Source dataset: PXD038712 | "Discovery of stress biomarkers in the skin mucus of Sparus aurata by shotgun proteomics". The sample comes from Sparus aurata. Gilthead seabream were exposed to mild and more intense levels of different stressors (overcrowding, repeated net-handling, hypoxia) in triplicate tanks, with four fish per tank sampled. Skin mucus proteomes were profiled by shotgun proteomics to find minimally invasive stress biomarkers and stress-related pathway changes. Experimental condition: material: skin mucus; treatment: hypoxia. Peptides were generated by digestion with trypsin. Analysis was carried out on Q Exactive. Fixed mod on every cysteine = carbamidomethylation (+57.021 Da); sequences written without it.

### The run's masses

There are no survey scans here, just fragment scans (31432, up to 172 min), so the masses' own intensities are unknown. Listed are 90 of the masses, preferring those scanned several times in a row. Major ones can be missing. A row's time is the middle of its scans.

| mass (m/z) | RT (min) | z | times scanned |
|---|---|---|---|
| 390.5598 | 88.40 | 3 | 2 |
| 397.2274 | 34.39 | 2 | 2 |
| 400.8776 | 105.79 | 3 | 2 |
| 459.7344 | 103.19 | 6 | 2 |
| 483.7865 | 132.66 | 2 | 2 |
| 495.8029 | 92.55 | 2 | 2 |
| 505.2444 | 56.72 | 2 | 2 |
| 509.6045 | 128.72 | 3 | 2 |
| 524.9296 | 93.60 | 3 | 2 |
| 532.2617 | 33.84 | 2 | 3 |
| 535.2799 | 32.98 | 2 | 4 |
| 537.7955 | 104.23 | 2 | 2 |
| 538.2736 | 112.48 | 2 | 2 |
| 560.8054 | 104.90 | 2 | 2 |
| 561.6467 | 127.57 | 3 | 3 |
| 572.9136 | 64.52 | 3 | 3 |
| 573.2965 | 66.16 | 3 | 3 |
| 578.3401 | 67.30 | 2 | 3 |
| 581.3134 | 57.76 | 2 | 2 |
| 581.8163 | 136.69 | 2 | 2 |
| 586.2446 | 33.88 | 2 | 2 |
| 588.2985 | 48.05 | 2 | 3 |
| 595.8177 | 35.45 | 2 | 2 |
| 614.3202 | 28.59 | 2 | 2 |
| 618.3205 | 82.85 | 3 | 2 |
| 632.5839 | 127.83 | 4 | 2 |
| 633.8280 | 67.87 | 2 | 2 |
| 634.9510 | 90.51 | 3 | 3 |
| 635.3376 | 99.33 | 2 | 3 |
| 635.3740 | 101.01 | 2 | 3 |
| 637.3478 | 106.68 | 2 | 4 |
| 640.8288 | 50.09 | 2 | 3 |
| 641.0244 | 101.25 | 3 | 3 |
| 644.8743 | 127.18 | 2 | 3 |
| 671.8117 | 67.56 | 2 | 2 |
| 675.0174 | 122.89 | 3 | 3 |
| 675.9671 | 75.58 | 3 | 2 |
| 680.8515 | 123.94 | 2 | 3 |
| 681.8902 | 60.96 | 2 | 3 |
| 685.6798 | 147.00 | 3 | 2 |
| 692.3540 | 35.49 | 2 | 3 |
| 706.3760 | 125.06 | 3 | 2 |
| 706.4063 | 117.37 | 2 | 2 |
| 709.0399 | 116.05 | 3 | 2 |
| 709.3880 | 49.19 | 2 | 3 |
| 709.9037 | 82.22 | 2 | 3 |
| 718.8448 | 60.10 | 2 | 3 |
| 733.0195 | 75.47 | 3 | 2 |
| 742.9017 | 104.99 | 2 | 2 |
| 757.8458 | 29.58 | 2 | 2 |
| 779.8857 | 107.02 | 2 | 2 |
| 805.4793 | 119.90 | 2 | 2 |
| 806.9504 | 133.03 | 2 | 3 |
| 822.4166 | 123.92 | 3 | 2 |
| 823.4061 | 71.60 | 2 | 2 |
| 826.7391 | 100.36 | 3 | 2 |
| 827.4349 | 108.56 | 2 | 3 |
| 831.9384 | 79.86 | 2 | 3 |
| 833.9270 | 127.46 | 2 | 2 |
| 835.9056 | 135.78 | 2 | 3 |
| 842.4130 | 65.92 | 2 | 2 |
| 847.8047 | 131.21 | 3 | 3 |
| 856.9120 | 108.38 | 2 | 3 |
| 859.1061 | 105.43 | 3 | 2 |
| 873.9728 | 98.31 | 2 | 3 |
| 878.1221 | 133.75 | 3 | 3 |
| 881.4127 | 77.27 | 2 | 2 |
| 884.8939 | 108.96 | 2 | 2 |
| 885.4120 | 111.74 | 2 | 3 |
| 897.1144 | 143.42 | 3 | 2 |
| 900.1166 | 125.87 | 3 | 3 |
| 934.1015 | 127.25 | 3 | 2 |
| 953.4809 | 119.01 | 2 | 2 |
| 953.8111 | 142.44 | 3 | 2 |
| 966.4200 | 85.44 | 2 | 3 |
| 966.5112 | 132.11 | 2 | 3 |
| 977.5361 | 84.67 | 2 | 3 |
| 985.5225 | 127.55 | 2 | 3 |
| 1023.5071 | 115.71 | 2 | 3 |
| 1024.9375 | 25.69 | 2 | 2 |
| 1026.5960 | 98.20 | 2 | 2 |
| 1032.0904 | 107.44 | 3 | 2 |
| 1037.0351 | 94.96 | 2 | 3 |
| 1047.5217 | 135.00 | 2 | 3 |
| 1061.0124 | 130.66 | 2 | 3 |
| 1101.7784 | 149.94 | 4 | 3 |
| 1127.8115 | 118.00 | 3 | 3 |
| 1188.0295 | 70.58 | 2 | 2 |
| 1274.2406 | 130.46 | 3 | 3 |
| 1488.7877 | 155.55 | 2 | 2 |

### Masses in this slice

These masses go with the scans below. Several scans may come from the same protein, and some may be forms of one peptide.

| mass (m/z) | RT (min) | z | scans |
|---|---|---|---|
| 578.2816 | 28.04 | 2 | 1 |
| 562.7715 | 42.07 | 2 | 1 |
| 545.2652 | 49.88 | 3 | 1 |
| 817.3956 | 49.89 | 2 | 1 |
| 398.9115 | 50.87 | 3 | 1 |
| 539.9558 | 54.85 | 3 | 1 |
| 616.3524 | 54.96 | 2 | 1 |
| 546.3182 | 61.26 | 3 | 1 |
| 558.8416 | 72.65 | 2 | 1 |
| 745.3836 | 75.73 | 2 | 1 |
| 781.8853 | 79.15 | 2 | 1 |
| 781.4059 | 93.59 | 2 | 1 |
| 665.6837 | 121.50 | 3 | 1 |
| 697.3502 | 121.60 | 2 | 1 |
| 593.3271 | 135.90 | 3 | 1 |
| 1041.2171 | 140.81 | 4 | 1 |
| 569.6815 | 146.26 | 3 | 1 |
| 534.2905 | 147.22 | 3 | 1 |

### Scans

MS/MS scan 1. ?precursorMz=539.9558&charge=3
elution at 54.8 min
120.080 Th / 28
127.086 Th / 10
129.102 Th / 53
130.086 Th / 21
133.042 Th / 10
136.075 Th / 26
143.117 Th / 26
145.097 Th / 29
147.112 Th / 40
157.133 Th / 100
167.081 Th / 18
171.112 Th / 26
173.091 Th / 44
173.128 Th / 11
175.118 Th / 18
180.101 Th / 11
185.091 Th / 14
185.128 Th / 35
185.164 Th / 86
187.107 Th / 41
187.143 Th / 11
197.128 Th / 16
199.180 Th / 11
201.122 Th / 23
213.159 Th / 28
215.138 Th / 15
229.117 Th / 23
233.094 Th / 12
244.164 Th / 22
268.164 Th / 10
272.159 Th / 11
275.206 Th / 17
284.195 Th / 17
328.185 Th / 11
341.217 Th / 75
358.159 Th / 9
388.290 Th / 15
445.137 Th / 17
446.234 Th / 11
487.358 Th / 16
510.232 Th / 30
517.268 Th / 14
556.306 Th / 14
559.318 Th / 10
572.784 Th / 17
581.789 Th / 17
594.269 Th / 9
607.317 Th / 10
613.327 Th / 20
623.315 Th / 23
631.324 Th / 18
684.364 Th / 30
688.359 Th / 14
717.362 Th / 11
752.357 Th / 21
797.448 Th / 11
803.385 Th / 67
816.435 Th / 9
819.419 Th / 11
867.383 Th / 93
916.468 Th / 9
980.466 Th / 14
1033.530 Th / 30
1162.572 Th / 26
Candidates:
- ALTAVEGDCDVVLKK	99%
Source protein: Alpha-2-HS-glycoprotein 2 (LOC115571884, A0A671UQD9)
Matched peaks:
  129.10 y1-H2O
  130.09 y1-NH3
  133.04 imm C(cam)
  147.11 y1
  157.13 a2
  185.13 b2
  268.16 b3-H2O
  272.16 int. TAV
  275.21 y2
  388.29 y3
  487.36 y4
  517.27 y9++
  572.78 y10-H2O++
  581.79 y10++
  631.32 y11++
  717.36 y13++
  1033.53 y9
  1162.57 y10
Another precursor seems to contribute: VLDELTM(ox)SR, charge 2, m/z 540.27; its peaks: y1 175.12, b2 213.16, b3 328.19, y4 510.23, y5 623.32, y6 752.36, y7 867.38, y8 980.47

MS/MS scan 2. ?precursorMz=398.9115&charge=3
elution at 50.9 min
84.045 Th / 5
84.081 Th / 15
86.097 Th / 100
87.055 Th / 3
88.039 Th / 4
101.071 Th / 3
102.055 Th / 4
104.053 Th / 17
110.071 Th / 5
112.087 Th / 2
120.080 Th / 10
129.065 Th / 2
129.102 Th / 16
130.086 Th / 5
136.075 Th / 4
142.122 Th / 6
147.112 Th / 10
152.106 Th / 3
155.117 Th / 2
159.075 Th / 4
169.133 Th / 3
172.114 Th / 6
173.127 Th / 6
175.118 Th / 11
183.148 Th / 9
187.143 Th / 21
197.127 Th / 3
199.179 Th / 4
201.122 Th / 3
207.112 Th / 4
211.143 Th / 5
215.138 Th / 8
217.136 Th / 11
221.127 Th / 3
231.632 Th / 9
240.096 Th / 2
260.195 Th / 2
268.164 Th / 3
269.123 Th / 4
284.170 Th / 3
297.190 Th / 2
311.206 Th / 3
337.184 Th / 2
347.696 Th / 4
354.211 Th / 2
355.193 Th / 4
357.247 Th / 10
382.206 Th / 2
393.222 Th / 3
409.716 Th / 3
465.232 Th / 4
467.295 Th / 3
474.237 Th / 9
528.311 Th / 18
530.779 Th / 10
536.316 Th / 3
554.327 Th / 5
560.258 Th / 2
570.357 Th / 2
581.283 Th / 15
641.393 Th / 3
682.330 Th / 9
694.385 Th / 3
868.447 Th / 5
Candidates:
- KAPLGSIGNPIK	98%
Source protein: Calpain 12 (capn12, A0A671VZW4)
Matched peaks:
  84.08 imm K-NH3
  86.10 imm L/I
  87.06 imm N
  129.10 y1-H2O
  130.09 y1-NH3
  147.11 y1
  197.13 b4-NH3++
  260.20 y2
  268.16 int. PLG
  269.12 int. GNP
  297.19 b3
  355.19 int. PLGS
  357.25 y3
  382.21 int. IGNP
  467.30 b5
  528.31 y5
  536.32 b6-H2O
  554.33 b6
  641.39 y6

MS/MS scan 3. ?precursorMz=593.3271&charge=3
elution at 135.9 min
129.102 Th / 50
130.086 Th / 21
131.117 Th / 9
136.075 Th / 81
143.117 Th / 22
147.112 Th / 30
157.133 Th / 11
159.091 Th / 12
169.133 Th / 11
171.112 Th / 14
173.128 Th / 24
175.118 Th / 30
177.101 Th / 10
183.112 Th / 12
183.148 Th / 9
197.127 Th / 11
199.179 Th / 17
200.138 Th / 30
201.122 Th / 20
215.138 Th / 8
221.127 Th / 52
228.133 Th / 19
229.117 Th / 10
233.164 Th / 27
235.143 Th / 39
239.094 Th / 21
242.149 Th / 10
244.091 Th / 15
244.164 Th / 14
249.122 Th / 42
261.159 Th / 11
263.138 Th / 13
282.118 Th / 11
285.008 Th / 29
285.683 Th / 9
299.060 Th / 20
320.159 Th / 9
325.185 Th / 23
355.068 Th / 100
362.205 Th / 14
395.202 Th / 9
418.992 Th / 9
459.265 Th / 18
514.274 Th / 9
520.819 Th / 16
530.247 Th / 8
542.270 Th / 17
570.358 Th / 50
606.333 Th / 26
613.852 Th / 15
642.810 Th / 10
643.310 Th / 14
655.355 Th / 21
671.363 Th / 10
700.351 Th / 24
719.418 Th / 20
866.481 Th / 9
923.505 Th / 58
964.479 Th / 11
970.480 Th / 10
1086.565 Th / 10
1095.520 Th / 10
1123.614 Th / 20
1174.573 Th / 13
Candidates:
- IFGSHLPPDMLPVQVK	90%
Source protein: Sulfotransferase (LOC115596269, A0A671YQA9)
Matched peaks:
  129.10 y1-H2O
  130.09 y1-NH3
  147.11 y1
  233.16 a2
  261.16 b2
  285.68 y5++
  514.27 a5
  542.27 b5
  570.36 y5
  655.36 b6
  964.48 b9
  1095.52 b10
  1123.61 y10

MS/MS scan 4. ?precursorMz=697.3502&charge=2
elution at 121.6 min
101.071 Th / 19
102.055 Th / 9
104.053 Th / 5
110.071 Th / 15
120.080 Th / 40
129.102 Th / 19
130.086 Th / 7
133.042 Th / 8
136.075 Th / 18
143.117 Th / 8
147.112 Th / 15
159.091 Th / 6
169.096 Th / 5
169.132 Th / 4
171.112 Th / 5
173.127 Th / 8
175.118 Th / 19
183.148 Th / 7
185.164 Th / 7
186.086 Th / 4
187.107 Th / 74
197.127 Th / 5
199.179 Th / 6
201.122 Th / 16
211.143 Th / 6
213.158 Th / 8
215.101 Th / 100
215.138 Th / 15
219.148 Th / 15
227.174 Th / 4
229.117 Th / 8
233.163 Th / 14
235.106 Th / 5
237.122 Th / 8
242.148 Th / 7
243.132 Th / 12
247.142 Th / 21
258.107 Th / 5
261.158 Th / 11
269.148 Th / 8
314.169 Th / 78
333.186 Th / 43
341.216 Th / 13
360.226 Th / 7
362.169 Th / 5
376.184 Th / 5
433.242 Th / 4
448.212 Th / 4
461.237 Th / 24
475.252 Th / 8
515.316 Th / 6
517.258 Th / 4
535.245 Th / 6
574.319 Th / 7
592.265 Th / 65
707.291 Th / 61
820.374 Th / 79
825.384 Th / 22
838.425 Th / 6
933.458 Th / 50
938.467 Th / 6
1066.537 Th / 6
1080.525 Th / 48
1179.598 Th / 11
Candidates:
- DVVFLLDGSDGTR	99%
Source protein: Collagen type VI alpha 3 chain (COL6A3, A0A671VCD1)
Matched peaks:
  120.08 imm F
  175.12 y1
  187.11 a2
  199.18 int. LL-CO
  201.12 int. LD-CO
  215.10 b2
  219.15 int. VF-CO
  227.17 int. LL
  229.12 int. LD
  233.16 int. FL-CO
  247.14 int. VF
  261.16 int. FL
  314.17 b3
  333.19 y3
  360.23 int. VFL
  433.24 a4
  448.21 y4
  461.24 b4
  535.25 y5
  574.32 b5
  592.27 y6
  707.29 y7
  820.37 y8
  933.46 y9
  1080.53 y10
  1179.60 y11

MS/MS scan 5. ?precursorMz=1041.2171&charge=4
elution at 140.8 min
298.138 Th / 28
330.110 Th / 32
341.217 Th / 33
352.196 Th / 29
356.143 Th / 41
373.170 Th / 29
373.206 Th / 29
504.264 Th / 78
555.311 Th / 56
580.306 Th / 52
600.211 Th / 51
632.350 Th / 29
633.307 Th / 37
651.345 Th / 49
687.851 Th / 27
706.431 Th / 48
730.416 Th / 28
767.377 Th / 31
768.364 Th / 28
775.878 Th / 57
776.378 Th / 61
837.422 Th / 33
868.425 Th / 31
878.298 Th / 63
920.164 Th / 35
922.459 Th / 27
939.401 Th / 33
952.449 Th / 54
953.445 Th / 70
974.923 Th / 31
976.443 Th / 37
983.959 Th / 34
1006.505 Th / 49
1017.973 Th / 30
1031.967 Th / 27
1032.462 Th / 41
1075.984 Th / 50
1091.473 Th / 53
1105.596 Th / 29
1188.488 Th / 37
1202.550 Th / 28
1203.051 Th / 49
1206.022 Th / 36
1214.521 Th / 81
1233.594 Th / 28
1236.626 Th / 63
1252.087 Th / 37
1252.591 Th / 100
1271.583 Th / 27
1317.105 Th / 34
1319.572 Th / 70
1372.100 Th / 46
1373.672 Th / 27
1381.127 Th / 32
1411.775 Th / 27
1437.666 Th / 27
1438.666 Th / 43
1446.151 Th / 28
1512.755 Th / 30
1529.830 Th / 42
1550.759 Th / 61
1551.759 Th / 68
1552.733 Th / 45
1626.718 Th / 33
Candidates: no peptide assigned

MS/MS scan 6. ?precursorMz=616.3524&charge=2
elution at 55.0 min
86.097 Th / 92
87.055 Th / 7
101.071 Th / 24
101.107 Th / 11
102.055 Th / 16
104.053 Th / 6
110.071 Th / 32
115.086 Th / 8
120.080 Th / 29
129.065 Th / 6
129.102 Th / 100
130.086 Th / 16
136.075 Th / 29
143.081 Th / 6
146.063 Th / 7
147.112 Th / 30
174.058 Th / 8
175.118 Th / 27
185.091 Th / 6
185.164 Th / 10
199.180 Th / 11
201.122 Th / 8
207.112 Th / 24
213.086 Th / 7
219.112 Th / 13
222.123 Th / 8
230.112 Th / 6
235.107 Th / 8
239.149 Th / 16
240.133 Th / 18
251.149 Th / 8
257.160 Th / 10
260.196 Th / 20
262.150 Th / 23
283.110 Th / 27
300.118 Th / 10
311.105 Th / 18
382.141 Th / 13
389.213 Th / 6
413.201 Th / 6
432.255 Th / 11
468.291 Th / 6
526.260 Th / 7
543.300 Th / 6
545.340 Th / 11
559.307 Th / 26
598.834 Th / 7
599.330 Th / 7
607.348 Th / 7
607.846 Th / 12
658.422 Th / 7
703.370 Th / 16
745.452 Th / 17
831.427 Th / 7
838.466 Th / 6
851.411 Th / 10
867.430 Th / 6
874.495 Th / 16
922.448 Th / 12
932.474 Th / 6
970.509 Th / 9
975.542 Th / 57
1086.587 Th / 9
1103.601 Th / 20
Candidates:
- KQTESLLSGLR	99%
Source protein: Calpain 12 (capn12, A0A671VZW4)
Matched peaks:
  86.10 imm L/I
  101.07 imm Q
  101.11 a1
  102.06 imm E
  175.12 y1
  239.15 b2-H2O
  240.13 b2-NH3
  257.16 b2
  432.26 y4
  543.30 y10-H2O++
  545.34 y5
  607.35 parent-H2O++
  658.42 y6
  745.45 y7
  874.50 y8
  975.54 y9
  1103.60 y10
Another precursor seems to contribute: M(ox)YAYEPSDIK, charge 2, m/z 616.78; its peaks: y1 147.11, y2 260.20, b2 311.11, b3 382.14, y5 559.31, y7 851.41, y8 922.45

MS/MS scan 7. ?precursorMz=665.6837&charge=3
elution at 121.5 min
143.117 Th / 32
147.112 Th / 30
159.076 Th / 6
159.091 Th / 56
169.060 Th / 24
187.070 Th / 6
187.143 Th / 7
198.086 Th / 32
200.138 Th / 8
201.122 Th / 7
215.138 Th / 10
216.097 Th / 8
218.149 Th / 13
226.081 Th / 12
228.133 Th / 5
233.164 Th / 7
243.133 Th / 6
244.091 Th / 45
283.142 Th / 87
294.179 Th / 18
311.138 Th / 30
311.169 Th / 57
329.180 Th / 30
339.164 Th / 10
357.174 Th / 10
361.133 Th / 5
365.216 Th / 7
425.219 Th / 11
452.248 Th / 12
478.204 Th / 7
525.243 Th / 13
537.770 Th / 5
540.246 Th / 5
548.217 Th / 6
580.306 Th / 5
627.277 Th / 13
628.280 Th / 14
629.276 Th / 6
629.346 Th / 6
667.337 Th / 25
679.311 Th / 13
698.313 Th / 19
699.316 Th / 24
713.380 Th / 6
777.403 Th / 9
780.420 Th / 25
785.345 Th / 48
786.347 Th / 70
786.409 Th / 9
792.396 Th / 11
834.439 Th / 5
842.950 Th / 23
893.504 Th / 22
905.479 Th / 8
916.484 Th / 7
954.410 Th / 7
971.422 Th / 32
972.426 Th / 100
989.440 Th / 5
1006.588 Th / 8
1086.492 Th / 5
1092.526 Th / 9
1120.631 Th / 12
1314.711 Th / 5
Candidates:
- YFIEQGHNILLSQSFAK	99%
Source protein: Aspartate aminotransferase (GOT2, A0A671UCE4)
Matched peaks:
  147.11 y1
  198.09 int. SQ-H2O
  200.14 y2-H2O
  201.12 y2-NH3
  215.14 int. IE-CO
  216.10 int. SQ
  218.15 y2
  228.13 int. NI
  243.13 int. IE
  283.14 a2
  311.14 b2
  311.17 int. LSQ-H2O
  329.18 int. LSQ
  365.22 y3
  452.25 y4
  580.31 y5
  629.35 y11++
  667.34 y6
  713.38 y13-NH3++
  777.40 y14-H2O++
  780.42 y7
  786.41 y14++
  834.44 y15-NH3++
  842.95 y15++
  893.50 y8
  916.48 y16++
  989.44 b8
  1006.59 y9
  1120.63 y10
  1314.71 y12

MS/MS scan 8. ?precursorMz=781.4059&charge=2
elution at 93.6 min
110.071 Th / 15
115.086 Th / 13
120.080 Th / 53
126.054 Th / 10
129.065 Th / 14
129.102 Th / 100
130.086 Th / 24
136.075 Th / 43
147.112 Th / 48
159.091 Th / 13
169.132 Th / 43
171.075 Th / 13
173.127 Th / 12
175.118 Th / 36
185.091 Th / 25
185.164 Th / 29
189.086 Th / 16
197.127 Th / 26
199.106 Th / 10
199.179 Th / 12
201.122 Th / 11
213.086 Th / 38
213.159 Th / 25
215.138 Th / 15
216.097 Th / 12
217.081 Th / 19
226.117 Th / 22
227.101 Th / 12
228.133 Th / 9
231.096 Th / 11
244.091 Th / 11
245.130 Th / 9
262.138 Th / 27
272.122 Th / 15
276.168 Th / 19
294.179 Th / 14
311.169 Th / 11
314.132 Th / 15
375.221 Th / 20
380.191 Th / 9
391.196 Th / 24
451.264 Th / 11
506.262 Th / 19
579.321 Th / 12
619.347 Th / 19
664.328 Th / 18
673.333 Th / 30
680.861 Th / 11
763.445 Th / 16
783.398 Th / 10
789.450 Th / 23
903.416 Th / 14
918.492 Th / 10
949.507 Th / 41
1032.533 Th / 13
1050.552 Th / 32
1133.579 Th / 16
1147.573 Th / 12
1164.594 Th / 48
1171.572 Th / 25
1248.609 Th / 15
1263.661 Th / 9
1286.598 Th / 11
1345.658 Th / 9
Candidates:
- GGSPVNTGEALQYLR	99%
Source protein: Collagen type VI alpha 3 chain (COL6A3, A0A671VCD1)
Matched peaks:
  136.08 imm Y
  175.12 y1
  311.17 int. PVN
  380.19 b5-H2O
  451.26 y3
  579.32 y4
  680.86 y12++
  763.45 y6
  949.51 y8
  1032.53 y9-H2O
  1050.55 y9
  1147.57 y10-NH3
  1164.59 y10
  1263.66 y11

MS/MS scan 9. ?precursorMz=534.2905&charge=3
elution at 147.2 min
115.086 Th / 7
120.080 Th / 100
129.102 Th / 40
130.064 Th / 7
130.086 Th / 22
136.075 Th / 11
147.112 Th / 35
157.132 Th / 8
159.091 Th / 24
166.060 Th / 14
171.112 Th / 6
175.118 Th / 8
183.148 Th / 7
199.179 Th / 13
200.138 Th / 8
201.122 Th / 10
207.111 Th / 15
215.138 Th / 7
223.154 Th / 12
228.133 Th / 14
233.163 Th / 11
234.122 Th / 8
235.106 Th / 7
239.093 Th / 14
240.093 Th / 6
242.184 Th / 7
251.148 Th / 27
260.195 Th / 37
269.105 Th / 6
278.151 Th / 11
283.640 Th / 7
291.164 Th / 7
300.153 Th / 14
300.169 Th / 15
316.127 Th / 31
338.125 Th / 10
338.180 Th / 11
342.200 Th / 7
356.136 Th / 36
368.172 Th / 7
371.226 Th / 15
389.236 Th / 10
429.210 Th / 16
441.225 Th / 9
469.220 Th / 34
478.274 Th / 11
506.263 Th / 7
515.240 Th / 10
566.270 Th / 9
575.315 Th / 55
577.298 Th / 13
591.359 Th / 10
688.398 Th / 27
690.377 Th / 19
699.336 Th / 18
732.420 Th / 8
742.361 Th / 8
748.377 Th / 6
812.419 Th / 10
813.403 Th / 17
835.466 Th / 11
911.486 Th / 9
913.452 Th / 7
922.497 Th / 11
Candidates:
- MSHLPLSFIWEIK	99%
Source protein: Sulfotransferase (LOC115596269, A0A671YQA9)
Matched peaks:
  120.08 imm F
  129.10 y1-H2O
  130.09 y1-NH3
  147.11 y1
  159.09 imm W
  201.12 int. LS
  207.11 int. SF-CO
  223.15 int. HL-CO
  235.11 int. SF
  242.18 y2-H2O
  251.15 int. HL
  260.20 y2
  283.64 b5++
  300.17 int. IW
  316.13 int. WE
  338.13 b3-H2O
  338.18 int. SHL
  356.14 b3
  371.23 y3-H2O
  389.24 y3
  429.21 int. IWE
  441.23 a4
  469.22 b4
  566.27 b5
  575.32 y4
  688.40 y5
  748.38 b7-H2O
  835.47 y6
  913.45 b8
  922.50 y7

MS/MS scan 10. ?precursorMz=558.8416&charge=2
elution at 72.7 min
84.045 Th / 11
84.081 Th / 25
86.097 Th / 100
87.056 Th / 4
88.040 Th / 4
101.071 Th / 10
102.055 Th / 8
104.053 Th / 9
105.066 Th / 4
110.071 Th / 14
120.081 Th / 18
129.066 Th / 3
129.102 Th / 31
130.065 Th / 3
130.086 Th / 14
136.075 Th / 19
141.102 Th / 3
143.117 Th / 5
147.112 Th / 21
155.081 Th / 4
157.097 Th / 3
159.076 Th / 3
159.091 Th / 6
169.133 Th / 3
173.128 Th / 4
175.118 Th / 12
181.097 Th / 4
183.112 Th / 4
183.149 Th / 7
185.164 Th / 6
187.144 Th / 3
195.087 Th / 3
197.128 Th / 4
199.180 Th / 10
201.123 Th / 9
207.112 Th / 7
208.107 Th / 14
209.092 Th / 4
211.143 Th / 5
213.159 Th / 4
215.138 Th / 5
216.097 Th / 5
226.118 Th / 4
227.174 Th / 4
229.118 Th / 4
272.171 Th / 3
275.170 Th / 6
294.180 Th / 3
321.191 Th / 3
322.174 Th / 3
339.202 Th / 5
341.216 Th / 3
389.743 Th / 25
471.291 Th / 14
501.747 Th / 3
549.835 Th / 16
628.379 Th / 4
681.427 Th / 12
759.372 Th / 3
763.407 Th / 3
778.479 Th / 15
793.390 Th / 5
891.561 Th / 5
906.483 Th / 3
Candidates:
- QPLPPLPVGAK	99%
Source protein: SHC-transforming protein 1 (SHC1, A0A671WEU5)
Matched peaks:
  84.05 imm Q-NH3
  84.08 imm K-NH3
  86.10 imm L/I
  101.07 a1
  129.07 int. GA
  129.10 y1-H2O
  130.09 y1-NH3
  147.11 y1
  157.10 int. VG
  169.13 int. PV-CO
  183.15 int. PL-CO
  197.13 int. PV
  201.12 y2-NH3
  208.11 b2-H2O
  209.09 b2-NH3
  211.14 int. PL
  226.12 b2
  275.17 y3
  321.19 b3-H2O
  322.17 b3-NH3
  339.20 b3
  341.22 y7++
  389.74 y8++
  471.29 y5
  549.84 parent-H2O++
  628.38 b6-H2O
  681.43 y7
  778.48 y8
  891.56 y9

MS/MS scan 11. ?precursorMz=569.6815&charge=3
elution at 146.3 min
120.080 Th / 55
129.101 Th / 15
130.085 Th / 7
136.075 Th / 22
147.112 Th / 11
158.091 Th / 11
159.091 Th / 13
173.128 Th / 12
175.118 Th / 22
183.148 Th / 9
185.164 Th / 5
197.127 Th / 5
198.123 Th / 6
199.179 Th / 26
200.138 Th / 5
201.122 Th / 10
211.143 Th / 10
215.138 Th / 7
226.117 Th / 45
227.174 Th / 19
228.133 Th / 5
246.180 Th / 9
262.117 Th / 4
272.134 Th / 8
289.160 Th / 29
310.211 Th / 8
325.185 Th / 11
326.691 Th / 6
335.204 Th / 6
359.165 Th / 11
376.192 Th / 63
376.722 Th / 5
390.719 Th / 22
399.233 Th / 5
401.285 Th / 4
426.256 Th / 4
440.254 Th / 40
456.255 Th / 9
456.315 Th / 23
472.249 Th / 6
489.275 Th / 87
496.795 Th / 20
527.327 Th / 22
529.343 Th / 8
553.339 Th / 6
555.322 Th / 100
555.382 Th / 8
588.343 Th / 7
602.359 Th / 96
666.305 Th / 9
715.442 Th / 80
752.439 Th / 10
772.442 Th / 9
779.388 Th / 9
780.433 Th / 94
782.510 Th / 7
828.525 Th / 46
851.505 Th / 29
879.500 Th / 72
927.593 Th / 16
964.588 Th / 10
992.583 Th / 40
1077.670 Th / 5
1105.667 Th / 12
Candidates:
- RLEGVPQVLILLSGGR	99%
Source protein: Collagen type VI alpha 3 chain (COL6A3, A0A671VCD1)
Matched peaks:
  158.09 y1-NH3
  173.13 int. LS-CO
  175.12 y1
  197.13 int. VP
  198.12 int. PQ-CO
  199.18 int. LI-CO
  200.14 int. QV-CO
  201.12 int. LS
  226.12 int. PQ
  227.17 int. LI
  228.13 int. QV
  272.13 y3-NH3
  289.16 y3
  325.19 int. VPQ
  326.69 b6++
  359.17 y4-NH3
  376.19 y4
  390.72 b7++
  399.23 b3
  440.25 b8++
  456.26 b4
  472.25 y5-NH3
  489.28 y5
  496.80 b9++
  527.33 a5
  553.34 b10++
  555.32 b5
  602.36 y6
  715.44 y7
  752.44 a7
  780.43 b7
  828.53 y8
  851.51 a8
  879.50 b8
  927.59 y9
  964.59 a9
  992.58 b9
  1077.67 a10
  1105.67 b10

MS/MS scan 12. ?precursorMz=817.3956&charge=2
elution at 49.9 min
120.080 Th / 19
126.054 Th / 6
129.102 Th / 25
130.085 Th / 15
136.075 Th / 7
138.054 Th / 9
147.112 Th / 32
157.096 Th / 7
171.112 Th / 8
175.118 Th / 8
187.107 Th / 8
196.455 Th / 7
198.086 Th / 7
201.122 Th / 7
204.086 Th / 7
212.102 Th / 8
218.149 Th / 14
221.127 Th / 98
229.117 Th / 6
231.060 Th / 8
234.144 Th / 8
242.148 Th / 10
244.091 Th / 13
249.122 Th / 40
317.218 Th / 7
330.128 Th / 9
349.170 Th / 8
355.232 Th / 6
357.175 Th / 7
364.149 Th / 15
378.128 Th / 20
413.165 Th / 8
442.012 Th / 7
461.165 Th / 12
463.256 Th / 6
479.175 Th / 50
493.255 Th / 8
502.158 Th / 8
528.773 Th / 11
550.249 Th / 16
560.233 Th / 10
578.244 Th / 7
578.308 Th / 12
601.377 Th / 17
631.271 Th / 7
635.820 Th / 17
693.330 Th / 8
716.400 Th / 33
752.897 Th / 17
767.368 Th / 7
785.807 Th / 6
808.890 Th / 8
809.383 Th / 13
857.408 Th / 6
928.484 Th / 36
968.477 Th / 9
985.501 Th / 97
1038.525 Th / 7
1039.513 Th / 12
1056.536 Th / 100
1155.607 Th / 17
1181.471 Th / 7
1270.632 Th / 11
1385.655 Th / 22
Candidates:
- TFDDVAGPDDRLNAK	99%
Source protein: Calpain 12 (capn12, A0A671VZW4)
Matched peaks:
  120.08 imm F
  129.10 y1-H2O
  130.09 y1-NH3
  147.11 y1
  171.11 int. VA
  201.12 y2-NH3
  218.15 y2
  221.13 a2
  231.06 int. DD
  249.12 b2
  330.13 int. DDV
  364.15 b3
  378.13 int. FDD
  461.17 b4-H2O
  479.18 b4
  493.26 y9++
  528.77 y10++
  550.25 a5
  560.23 b5-H2O
  578.24 b5
  578.31 y11++
  601.38 y5
  631.27 b6-H2O
  635.82 y12++
  693.33 y13++
  716.40 y6
  928.48 y8
  968.48 y9-NH3
  985.50 y9
  1038.53 y10-H2O
  1039.51 y10-NH3
  1056.54 y10
  1155.61 y11
  1270.63 y12
  1385.66 y13

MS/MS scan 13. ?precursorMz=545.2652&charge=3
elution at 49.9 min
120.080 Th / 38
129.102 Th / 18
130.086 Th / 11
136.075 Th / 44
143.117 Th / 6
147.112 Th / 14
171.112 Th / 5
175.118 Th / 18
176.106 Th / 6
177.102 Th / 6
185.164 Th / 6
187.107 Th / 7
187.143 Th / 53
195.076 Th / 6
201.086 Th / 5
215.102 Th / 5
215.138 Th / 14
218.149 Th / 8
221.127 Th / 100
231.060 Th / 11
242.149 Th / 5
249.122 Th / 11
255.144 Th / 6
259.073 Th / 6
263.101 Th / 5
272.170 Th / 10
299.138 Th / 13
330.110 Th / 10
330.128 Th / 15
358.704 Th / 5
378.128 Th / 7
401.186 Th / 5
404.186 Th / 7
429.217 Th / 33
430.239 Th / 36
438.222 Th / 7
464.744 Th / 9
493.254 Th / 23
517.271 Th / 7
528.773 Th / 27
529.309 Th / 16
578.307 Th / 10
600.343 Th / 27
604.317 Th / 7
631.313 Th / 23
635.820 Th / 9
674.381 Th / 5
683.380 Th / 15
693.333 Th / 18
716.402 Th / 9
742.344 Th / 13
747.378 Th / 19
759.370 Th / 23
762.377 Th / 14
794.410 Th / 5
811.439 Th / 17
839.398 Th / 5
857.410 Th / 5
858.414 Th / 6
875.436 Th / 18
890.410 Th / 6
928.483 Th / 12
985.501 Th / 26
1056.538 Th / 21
Same neutral mass as scan 12, in a different charge state and at about the same time. The peaks in common include scan 12's y8, y9, y9++, y10, y10++, y11++, y12++ and y13++.
Candidates:
- TFDDVAGPDDRLNAK	99%
Source protein: Calpain 12 (capn12, A0A671VZW4)
Matched peaks:
  120.08 imm F
  129.10 y1-H2O
  130.09 y1-NH3
  147.11 y1
  218.15 y2
  221.13 a2
  249.12 b2
  330.13 int. DDV
  358.70 y6++
  378.13 int. FDD
  464.74 y8++
  493.25 y9++
  528.77 y10++
  578.31 y11++
  635.82 y12++
  693.33 y13++
  716.40 y6
  928.48 y8
  985.50 y9
  1056.54 y10
Another precursor seems to contribute: TLQM(ox)AVSAPR, charge 2, m/z 545.29; its peaks: y1 175.12, b2 215.14, y2 272.17, y4 430.24, y5 529.31, y6 600.34, y7 747.38, y8 875.44

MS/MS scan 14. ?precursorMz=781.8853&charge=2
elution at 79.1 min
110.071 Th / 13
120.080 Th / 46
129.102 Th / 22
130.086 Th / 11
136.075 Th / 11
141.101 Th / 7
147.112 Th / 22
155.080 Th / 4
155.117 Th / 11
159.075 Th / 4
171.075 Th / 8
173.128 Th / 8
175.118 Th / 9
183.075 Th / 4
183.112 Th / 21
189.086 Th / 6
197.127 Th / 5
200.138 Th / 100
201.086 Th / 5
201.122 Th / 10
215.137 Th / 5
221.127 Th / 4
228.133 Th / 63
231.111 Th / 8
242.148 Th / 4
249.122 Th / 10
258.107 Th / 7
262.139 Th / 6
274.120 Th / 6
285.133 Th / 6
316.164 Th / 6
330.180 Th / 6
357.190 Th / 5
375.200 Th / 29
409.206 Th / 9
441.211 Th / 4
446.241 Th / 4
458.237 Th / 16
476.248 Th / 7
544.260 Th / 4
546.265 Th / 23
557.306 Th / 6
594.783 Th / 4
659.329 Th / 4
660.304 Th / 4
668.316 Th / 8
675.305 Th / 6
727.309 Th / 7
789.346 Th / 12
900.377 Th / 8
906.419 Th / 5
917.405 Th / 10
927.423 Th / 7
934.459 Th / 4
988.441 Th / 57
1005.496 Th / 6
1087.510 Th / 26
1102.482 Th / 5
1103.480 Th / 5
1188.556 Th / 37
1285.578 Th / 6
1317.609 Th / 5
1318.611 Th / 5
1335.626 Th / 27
Candidates:
- NLFTVAQNEHFDK	99%
Source protein: Sulfotransferase (LOC115596269, A0A671YQA9)
Matched peaks:
  110.07 imm H
  120.08 imm F
  129.10 y1-H2O
  130.09 y1-NH3
  147.11 y1
  173.13 int. TV-CO
  183.11 int. TV-H2O
  200.14 a2
  201.12 int. TV
  221.13 int. FT-CO
  228.13 b2
  231.11 int. FT-H2O
  249.12 int. FT
  262.14 y2
  285.13 int. HF
  357.19 b3-H2O
  375.20 b3
  409.21 y3
  458.24 b4-H2O
  476.25 b4
  544.26 y9++
  546.27 y4
  557.31 b5-H2O
  594.78 y10++
  668.32 y11++
  675.31 y5
  789.35 y6
  900.38 y7-NH3
  917.41 y7
  988.44 y8
  1087.51 y9
  1188.56 y10
  1317.61 y11-H2O
  1318.61 y11-H2O M+1
  1335.63 y11

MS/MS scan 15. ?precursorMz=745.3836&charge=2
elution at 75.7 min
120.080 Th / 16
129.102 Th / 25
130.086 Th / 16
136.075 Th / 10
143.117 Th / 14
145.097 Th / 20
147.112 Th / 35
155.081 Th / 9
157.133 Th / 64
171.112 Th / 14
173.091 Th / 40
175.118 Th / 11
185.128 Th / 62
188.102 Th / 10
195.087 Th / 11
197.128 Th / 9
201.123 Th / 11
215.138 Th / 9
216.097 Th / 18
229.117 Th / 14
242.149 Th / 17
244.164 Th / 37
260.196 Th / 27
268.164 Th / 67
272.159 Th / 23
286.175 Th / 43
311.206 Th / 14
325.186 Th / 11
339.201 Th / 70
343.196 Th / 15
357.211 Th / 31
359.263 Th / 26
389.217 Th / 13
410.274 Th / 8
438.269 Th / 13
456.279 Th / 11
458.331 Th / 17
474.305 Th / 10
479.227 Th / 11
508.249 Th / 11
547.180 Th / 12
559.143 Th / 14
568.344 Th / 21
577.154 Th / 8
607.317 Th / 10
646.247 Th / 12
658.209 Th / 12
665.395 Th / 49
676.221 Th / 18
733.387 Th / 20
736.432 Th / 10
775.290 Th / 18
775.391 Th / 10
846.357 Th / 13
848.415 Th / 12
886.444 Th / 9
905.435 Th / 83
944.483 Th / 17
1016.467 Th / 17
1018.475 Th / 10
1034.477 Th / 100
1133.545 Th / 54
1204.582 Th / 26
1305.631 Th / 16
Against scan 1, this peptide measures about 128.09 Da lighter. The peaks in common include scan 1's b2 and y1. Moved by the same mass: scan 1's y3 to 260.20 (y2 here), y4 to 359.26 (y3 here), y9 to 905.44 (y8 here), y10 to 1034.48 (y9 here).
Candidates:
- ALTAVEGDCDVVLK	99%
Source protein: Alpha-2-HS-glycoprotein 2 (LOC115571884, A0A671UQD9)
Matched peaks:
  129.10 y1-H2O
  130.09 y1-NH3
  143.12 int. AV-CO
  145.10 int. TA-CO
  147.11 y1
  155.08 int. TA-H2O
  157.13 a2
  171.11 int. AV
  173.09 int. TA
  185.13 b2
  197.13 int. LT-H2O
  201.12 int. VE-CO
  215.14 int. LT
  229.12 int. VE
  260.20 y2
  268.16 b3-H2O
  272.16 int. TAV
  286.18 b3
  339.20 b4-H2O
  357.21 b4
  359.26 y3
  438.27 b5-H2O
  456.28 b5
  458.33 y4
  733.39 y6
  848.42 y7
  905.44 y8
  1016.47 y9-H2O
  1034.48 y9
  1133.55 y10
  1204.58 y11
  1305.63 y12

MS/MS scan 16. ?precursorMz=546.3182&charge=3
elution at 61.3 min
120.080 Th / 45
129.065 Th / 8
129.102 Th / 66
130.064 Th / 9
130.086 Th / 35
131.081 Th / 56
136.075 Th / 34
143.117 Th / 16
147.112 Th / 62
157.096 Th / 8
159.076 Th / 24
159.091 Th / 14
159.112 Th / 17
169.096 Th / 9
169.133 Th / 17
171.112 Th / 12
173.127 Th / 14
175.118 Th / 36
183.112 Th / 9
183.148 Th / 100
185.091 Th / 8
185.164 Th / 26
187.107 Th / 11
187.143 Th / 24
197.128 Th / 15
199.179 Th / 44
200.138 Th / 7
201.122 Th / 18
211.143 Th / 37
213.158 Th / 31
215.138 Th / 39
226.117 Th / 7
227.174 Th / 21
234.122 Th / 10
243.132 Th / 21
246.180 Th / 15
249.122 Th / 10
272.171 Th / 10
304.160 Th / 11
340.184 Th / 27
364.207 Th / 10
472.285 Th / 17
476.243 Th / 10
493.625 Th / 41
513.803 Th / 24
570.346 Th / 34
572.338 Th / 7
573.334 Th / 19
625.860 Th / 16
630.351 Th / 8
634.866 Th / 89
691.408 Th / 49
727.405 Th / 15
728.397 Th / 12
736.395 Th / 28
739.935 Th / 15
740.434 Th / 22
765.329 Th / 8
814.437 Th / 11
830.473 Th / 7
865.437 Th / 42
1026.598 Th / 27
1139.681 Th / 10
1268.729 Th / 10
Candidates:
- SAPIEIGLQRPTQVK	99%
Source protein: Parafibromin (CDC73, A0A671UM12)
Matched peaks:
  129.10 y1-H2O
  130.09 y1-NH3
  131.08 a2
  147.11 y1
  159.08 b2
  246.18 y2
  340.18 int. PIE
  493.63 y13+++
  513.80 y9++
  570.35 y10++
  572.34 y5
  625.86 y11-H2O++
  634.87 y11++
  691.41 y12++
  739.94 y13++
  740.43 y13++ M+1
  1026.60 y9
  1139.68 y10
  1268.73 y11

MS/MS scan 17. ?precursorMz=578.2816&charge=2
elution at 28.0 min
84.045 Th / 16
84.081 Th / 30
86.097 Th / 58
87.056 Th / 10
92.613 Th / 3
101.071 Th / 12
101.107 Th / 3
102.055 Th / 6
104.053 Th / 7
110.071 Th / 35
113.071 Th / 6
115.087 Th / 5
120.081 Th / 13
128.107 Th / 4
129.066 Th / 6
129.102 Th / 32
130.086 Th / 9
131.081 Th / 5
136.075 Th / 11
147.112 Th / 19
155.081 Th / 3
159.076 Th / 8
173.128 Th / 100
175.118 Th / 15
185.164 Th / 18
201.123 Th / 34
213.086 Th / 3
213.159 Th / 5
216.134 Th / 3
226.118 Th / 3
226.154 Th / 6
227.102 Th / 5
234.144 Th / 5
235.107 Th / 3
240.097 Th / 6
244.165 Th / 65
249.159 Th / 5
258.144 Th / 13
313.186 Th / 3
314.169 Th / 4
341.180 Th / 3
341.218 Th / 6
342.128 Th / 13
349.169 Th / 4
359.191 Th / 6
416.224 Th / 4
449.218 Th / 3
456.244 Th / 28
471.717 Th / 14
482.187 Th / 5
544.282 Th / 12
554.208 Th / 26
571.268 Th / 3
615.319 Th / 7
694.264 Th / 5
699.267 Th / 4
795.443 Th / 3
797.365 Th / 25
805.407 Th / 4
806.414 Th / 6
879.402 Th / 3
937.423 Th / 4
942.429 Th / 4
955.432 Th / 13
Candidates:
- SIGTPEDPDPK	99%
Source protein: Calpain 12 (capn12, A0A671VZW4)
Matched peaks:
  84.05 imm E-H2O
  84.08 imm K-NH3
  86.10 imm L/I
  101.11 imm K
  102.06 imm E
  129.10 y1-H2O
  130.09 y1-NH3
  131.08 int. GT-CO
  147.11 y1
  159.08 int. GT
  173.13 a2
  201.12 b2
  213.09 int. DP
  226.15 y2-H2O
  227.10 int. PE
  244.17 y2
  258.14 b3
  341.18 b4-H2O
  342.13 int. PED
  359.19 b4
  456.24 b5
  554.21 int. PEDPD
  571.27 y5
  797.37 b8
  937.42 y9-H2O
  955.43 y9

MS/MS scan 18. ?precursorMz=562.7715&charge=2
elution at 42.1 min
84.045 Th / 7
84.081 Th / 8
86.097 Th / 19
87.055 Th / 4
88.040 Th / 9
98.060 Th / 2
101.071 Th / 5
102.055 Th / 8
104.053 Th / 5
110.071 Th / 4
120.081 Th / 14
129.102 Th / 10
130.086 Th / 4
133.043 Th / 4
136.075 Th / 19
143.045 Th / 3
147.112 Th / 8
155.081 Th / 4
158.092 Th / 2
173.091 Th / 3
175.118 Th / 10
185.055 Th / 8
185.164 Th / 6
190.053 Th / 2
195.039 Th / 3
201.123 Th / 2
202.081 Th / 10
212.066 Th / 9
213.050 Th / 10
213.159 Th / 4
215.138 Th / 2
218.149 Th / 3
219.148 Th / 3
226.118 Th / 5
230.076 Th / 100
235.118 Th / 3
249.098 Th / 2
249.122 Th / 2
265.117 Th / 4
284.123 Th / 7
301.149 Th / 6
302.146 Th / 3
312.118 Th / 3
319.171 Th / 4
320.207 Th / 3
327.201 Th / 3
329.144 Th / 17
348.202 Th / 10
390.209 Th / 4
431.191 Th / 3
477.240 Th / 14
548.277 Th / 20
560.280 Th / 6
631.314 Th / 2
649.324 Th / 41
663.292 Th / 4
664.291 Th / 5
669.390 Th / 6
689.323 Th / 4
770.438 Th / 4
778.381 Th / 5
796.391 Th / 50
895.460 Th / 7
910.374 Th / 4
Candidates:
- DNVFTASAGSR	99%
Source protein: Collagen type VI alpha 3 chain (COL6A3, A0A671VCD1)
Matched peaks:
  87.06 imm N
  88.04 a1
  120.08 imm F
  155.08 int. TA-H2O
  158.09 y1-NH3
  173.09 int. TA
  175.12 y1
  202.08 a2
  212.07 b2-H2O
  213.05 b2-NH3
  230.08 b2
  249.12 int. FT
  301.15 a3
  302.15 y3-NH3
  312.12 b3-NH3
  319.17 y3
  329.14 b3
  390.21 y4
  477.24 y5
  548.28 y6
  631.31 y7-H2O
  649.32 y7
  778.38 y8-H2O
  796.39 y8
  895.46 y9

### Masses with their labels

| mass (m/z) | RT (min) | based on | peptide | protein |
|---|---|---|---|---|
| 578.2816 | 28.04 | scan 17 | SIGTPEDPDPK | capn12 |
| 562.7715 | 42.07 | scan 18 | DNVFTASAGSR | COL6A3 |
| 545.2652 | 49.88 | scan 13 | TFDDVAGPDDRLNAK | capn12 |
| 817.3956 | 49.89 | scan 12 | TFDDVAGPDDRLNAK | capn12 |
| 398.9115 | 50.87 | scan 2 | KAPLGSIGNPIK | capn12 |
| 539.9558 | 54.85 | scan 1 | ALTAVEGDCDVVLKK | Alpha-2-HS-glycoprotein 2 (A0A671UQD9) |
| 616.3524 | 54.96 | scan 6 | KQTESLLSGLR | capn12 |
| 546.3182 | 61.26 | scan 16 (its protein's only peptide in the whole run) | SAPIEIGLQRPTQVK | CDC73 (rests on one peptide) |
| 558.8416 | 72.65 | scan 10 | QPLPPLPVGAK | SHC1 |
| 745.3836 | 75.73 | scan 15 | ALTAVEGDCDVVLK | Alpha-2-HS-glycoprotein 2 (A0A671UQD9) |
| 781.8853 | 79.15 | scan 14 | NLFTVAQNEHFDK | Sulfotransferase (A0A671YQA9) |
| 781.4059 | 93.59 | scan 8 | GGSPVNTGEALQYLR | COL6A3 |
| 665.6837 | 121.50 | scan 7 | YFIEQGHNILLSQSFAK | GOT2 |
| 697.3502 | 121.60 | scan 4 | DVVFLLDGSDGTR | COL6A3 |
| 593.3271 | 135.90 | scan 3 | IFGSHLPPDMLPVQVK | Sulfotransferase (A0A671YQA9) |
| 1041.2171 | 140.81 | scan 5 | unlabelled | - |
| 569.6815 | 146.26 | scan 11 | RLEGVPQVLILLSGGR | COL6A3 |
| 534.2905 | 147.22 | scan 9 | MSHLPLSFIWEIK | Sulfotransferase (A0A671YQA9) |

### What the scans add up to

- Scans 1 and 15: 2 peptides of Alpha-2-HS-glycoprotein 2 (LOC115571884, A0A671UQD9). These scans cover residues 192-206 of its 467 residues.
- Scans 2, 6, 12, 13 and 17: 4 peptides of Calpain 12 (capn12, A0A671VZW4). These scans cover residues 16-27, 58-68, 576-590 and 629-639 of its 733 residues.
- Scans 3, 9 and 14: 3 peptides of Sulfotransferase (LOC115596269, A0A671YQA9). These scans cover residues 101-116, 261-273 and 279-291 of its 302 residues.
- Scans 4, 8, 11 and 18: 4 peptides of Collagen type VI alpha 3 chain (COL6A3, A0A671VCD1). These scans cover residues 38-50, 334-360 and 525-539 of its 2789 residues.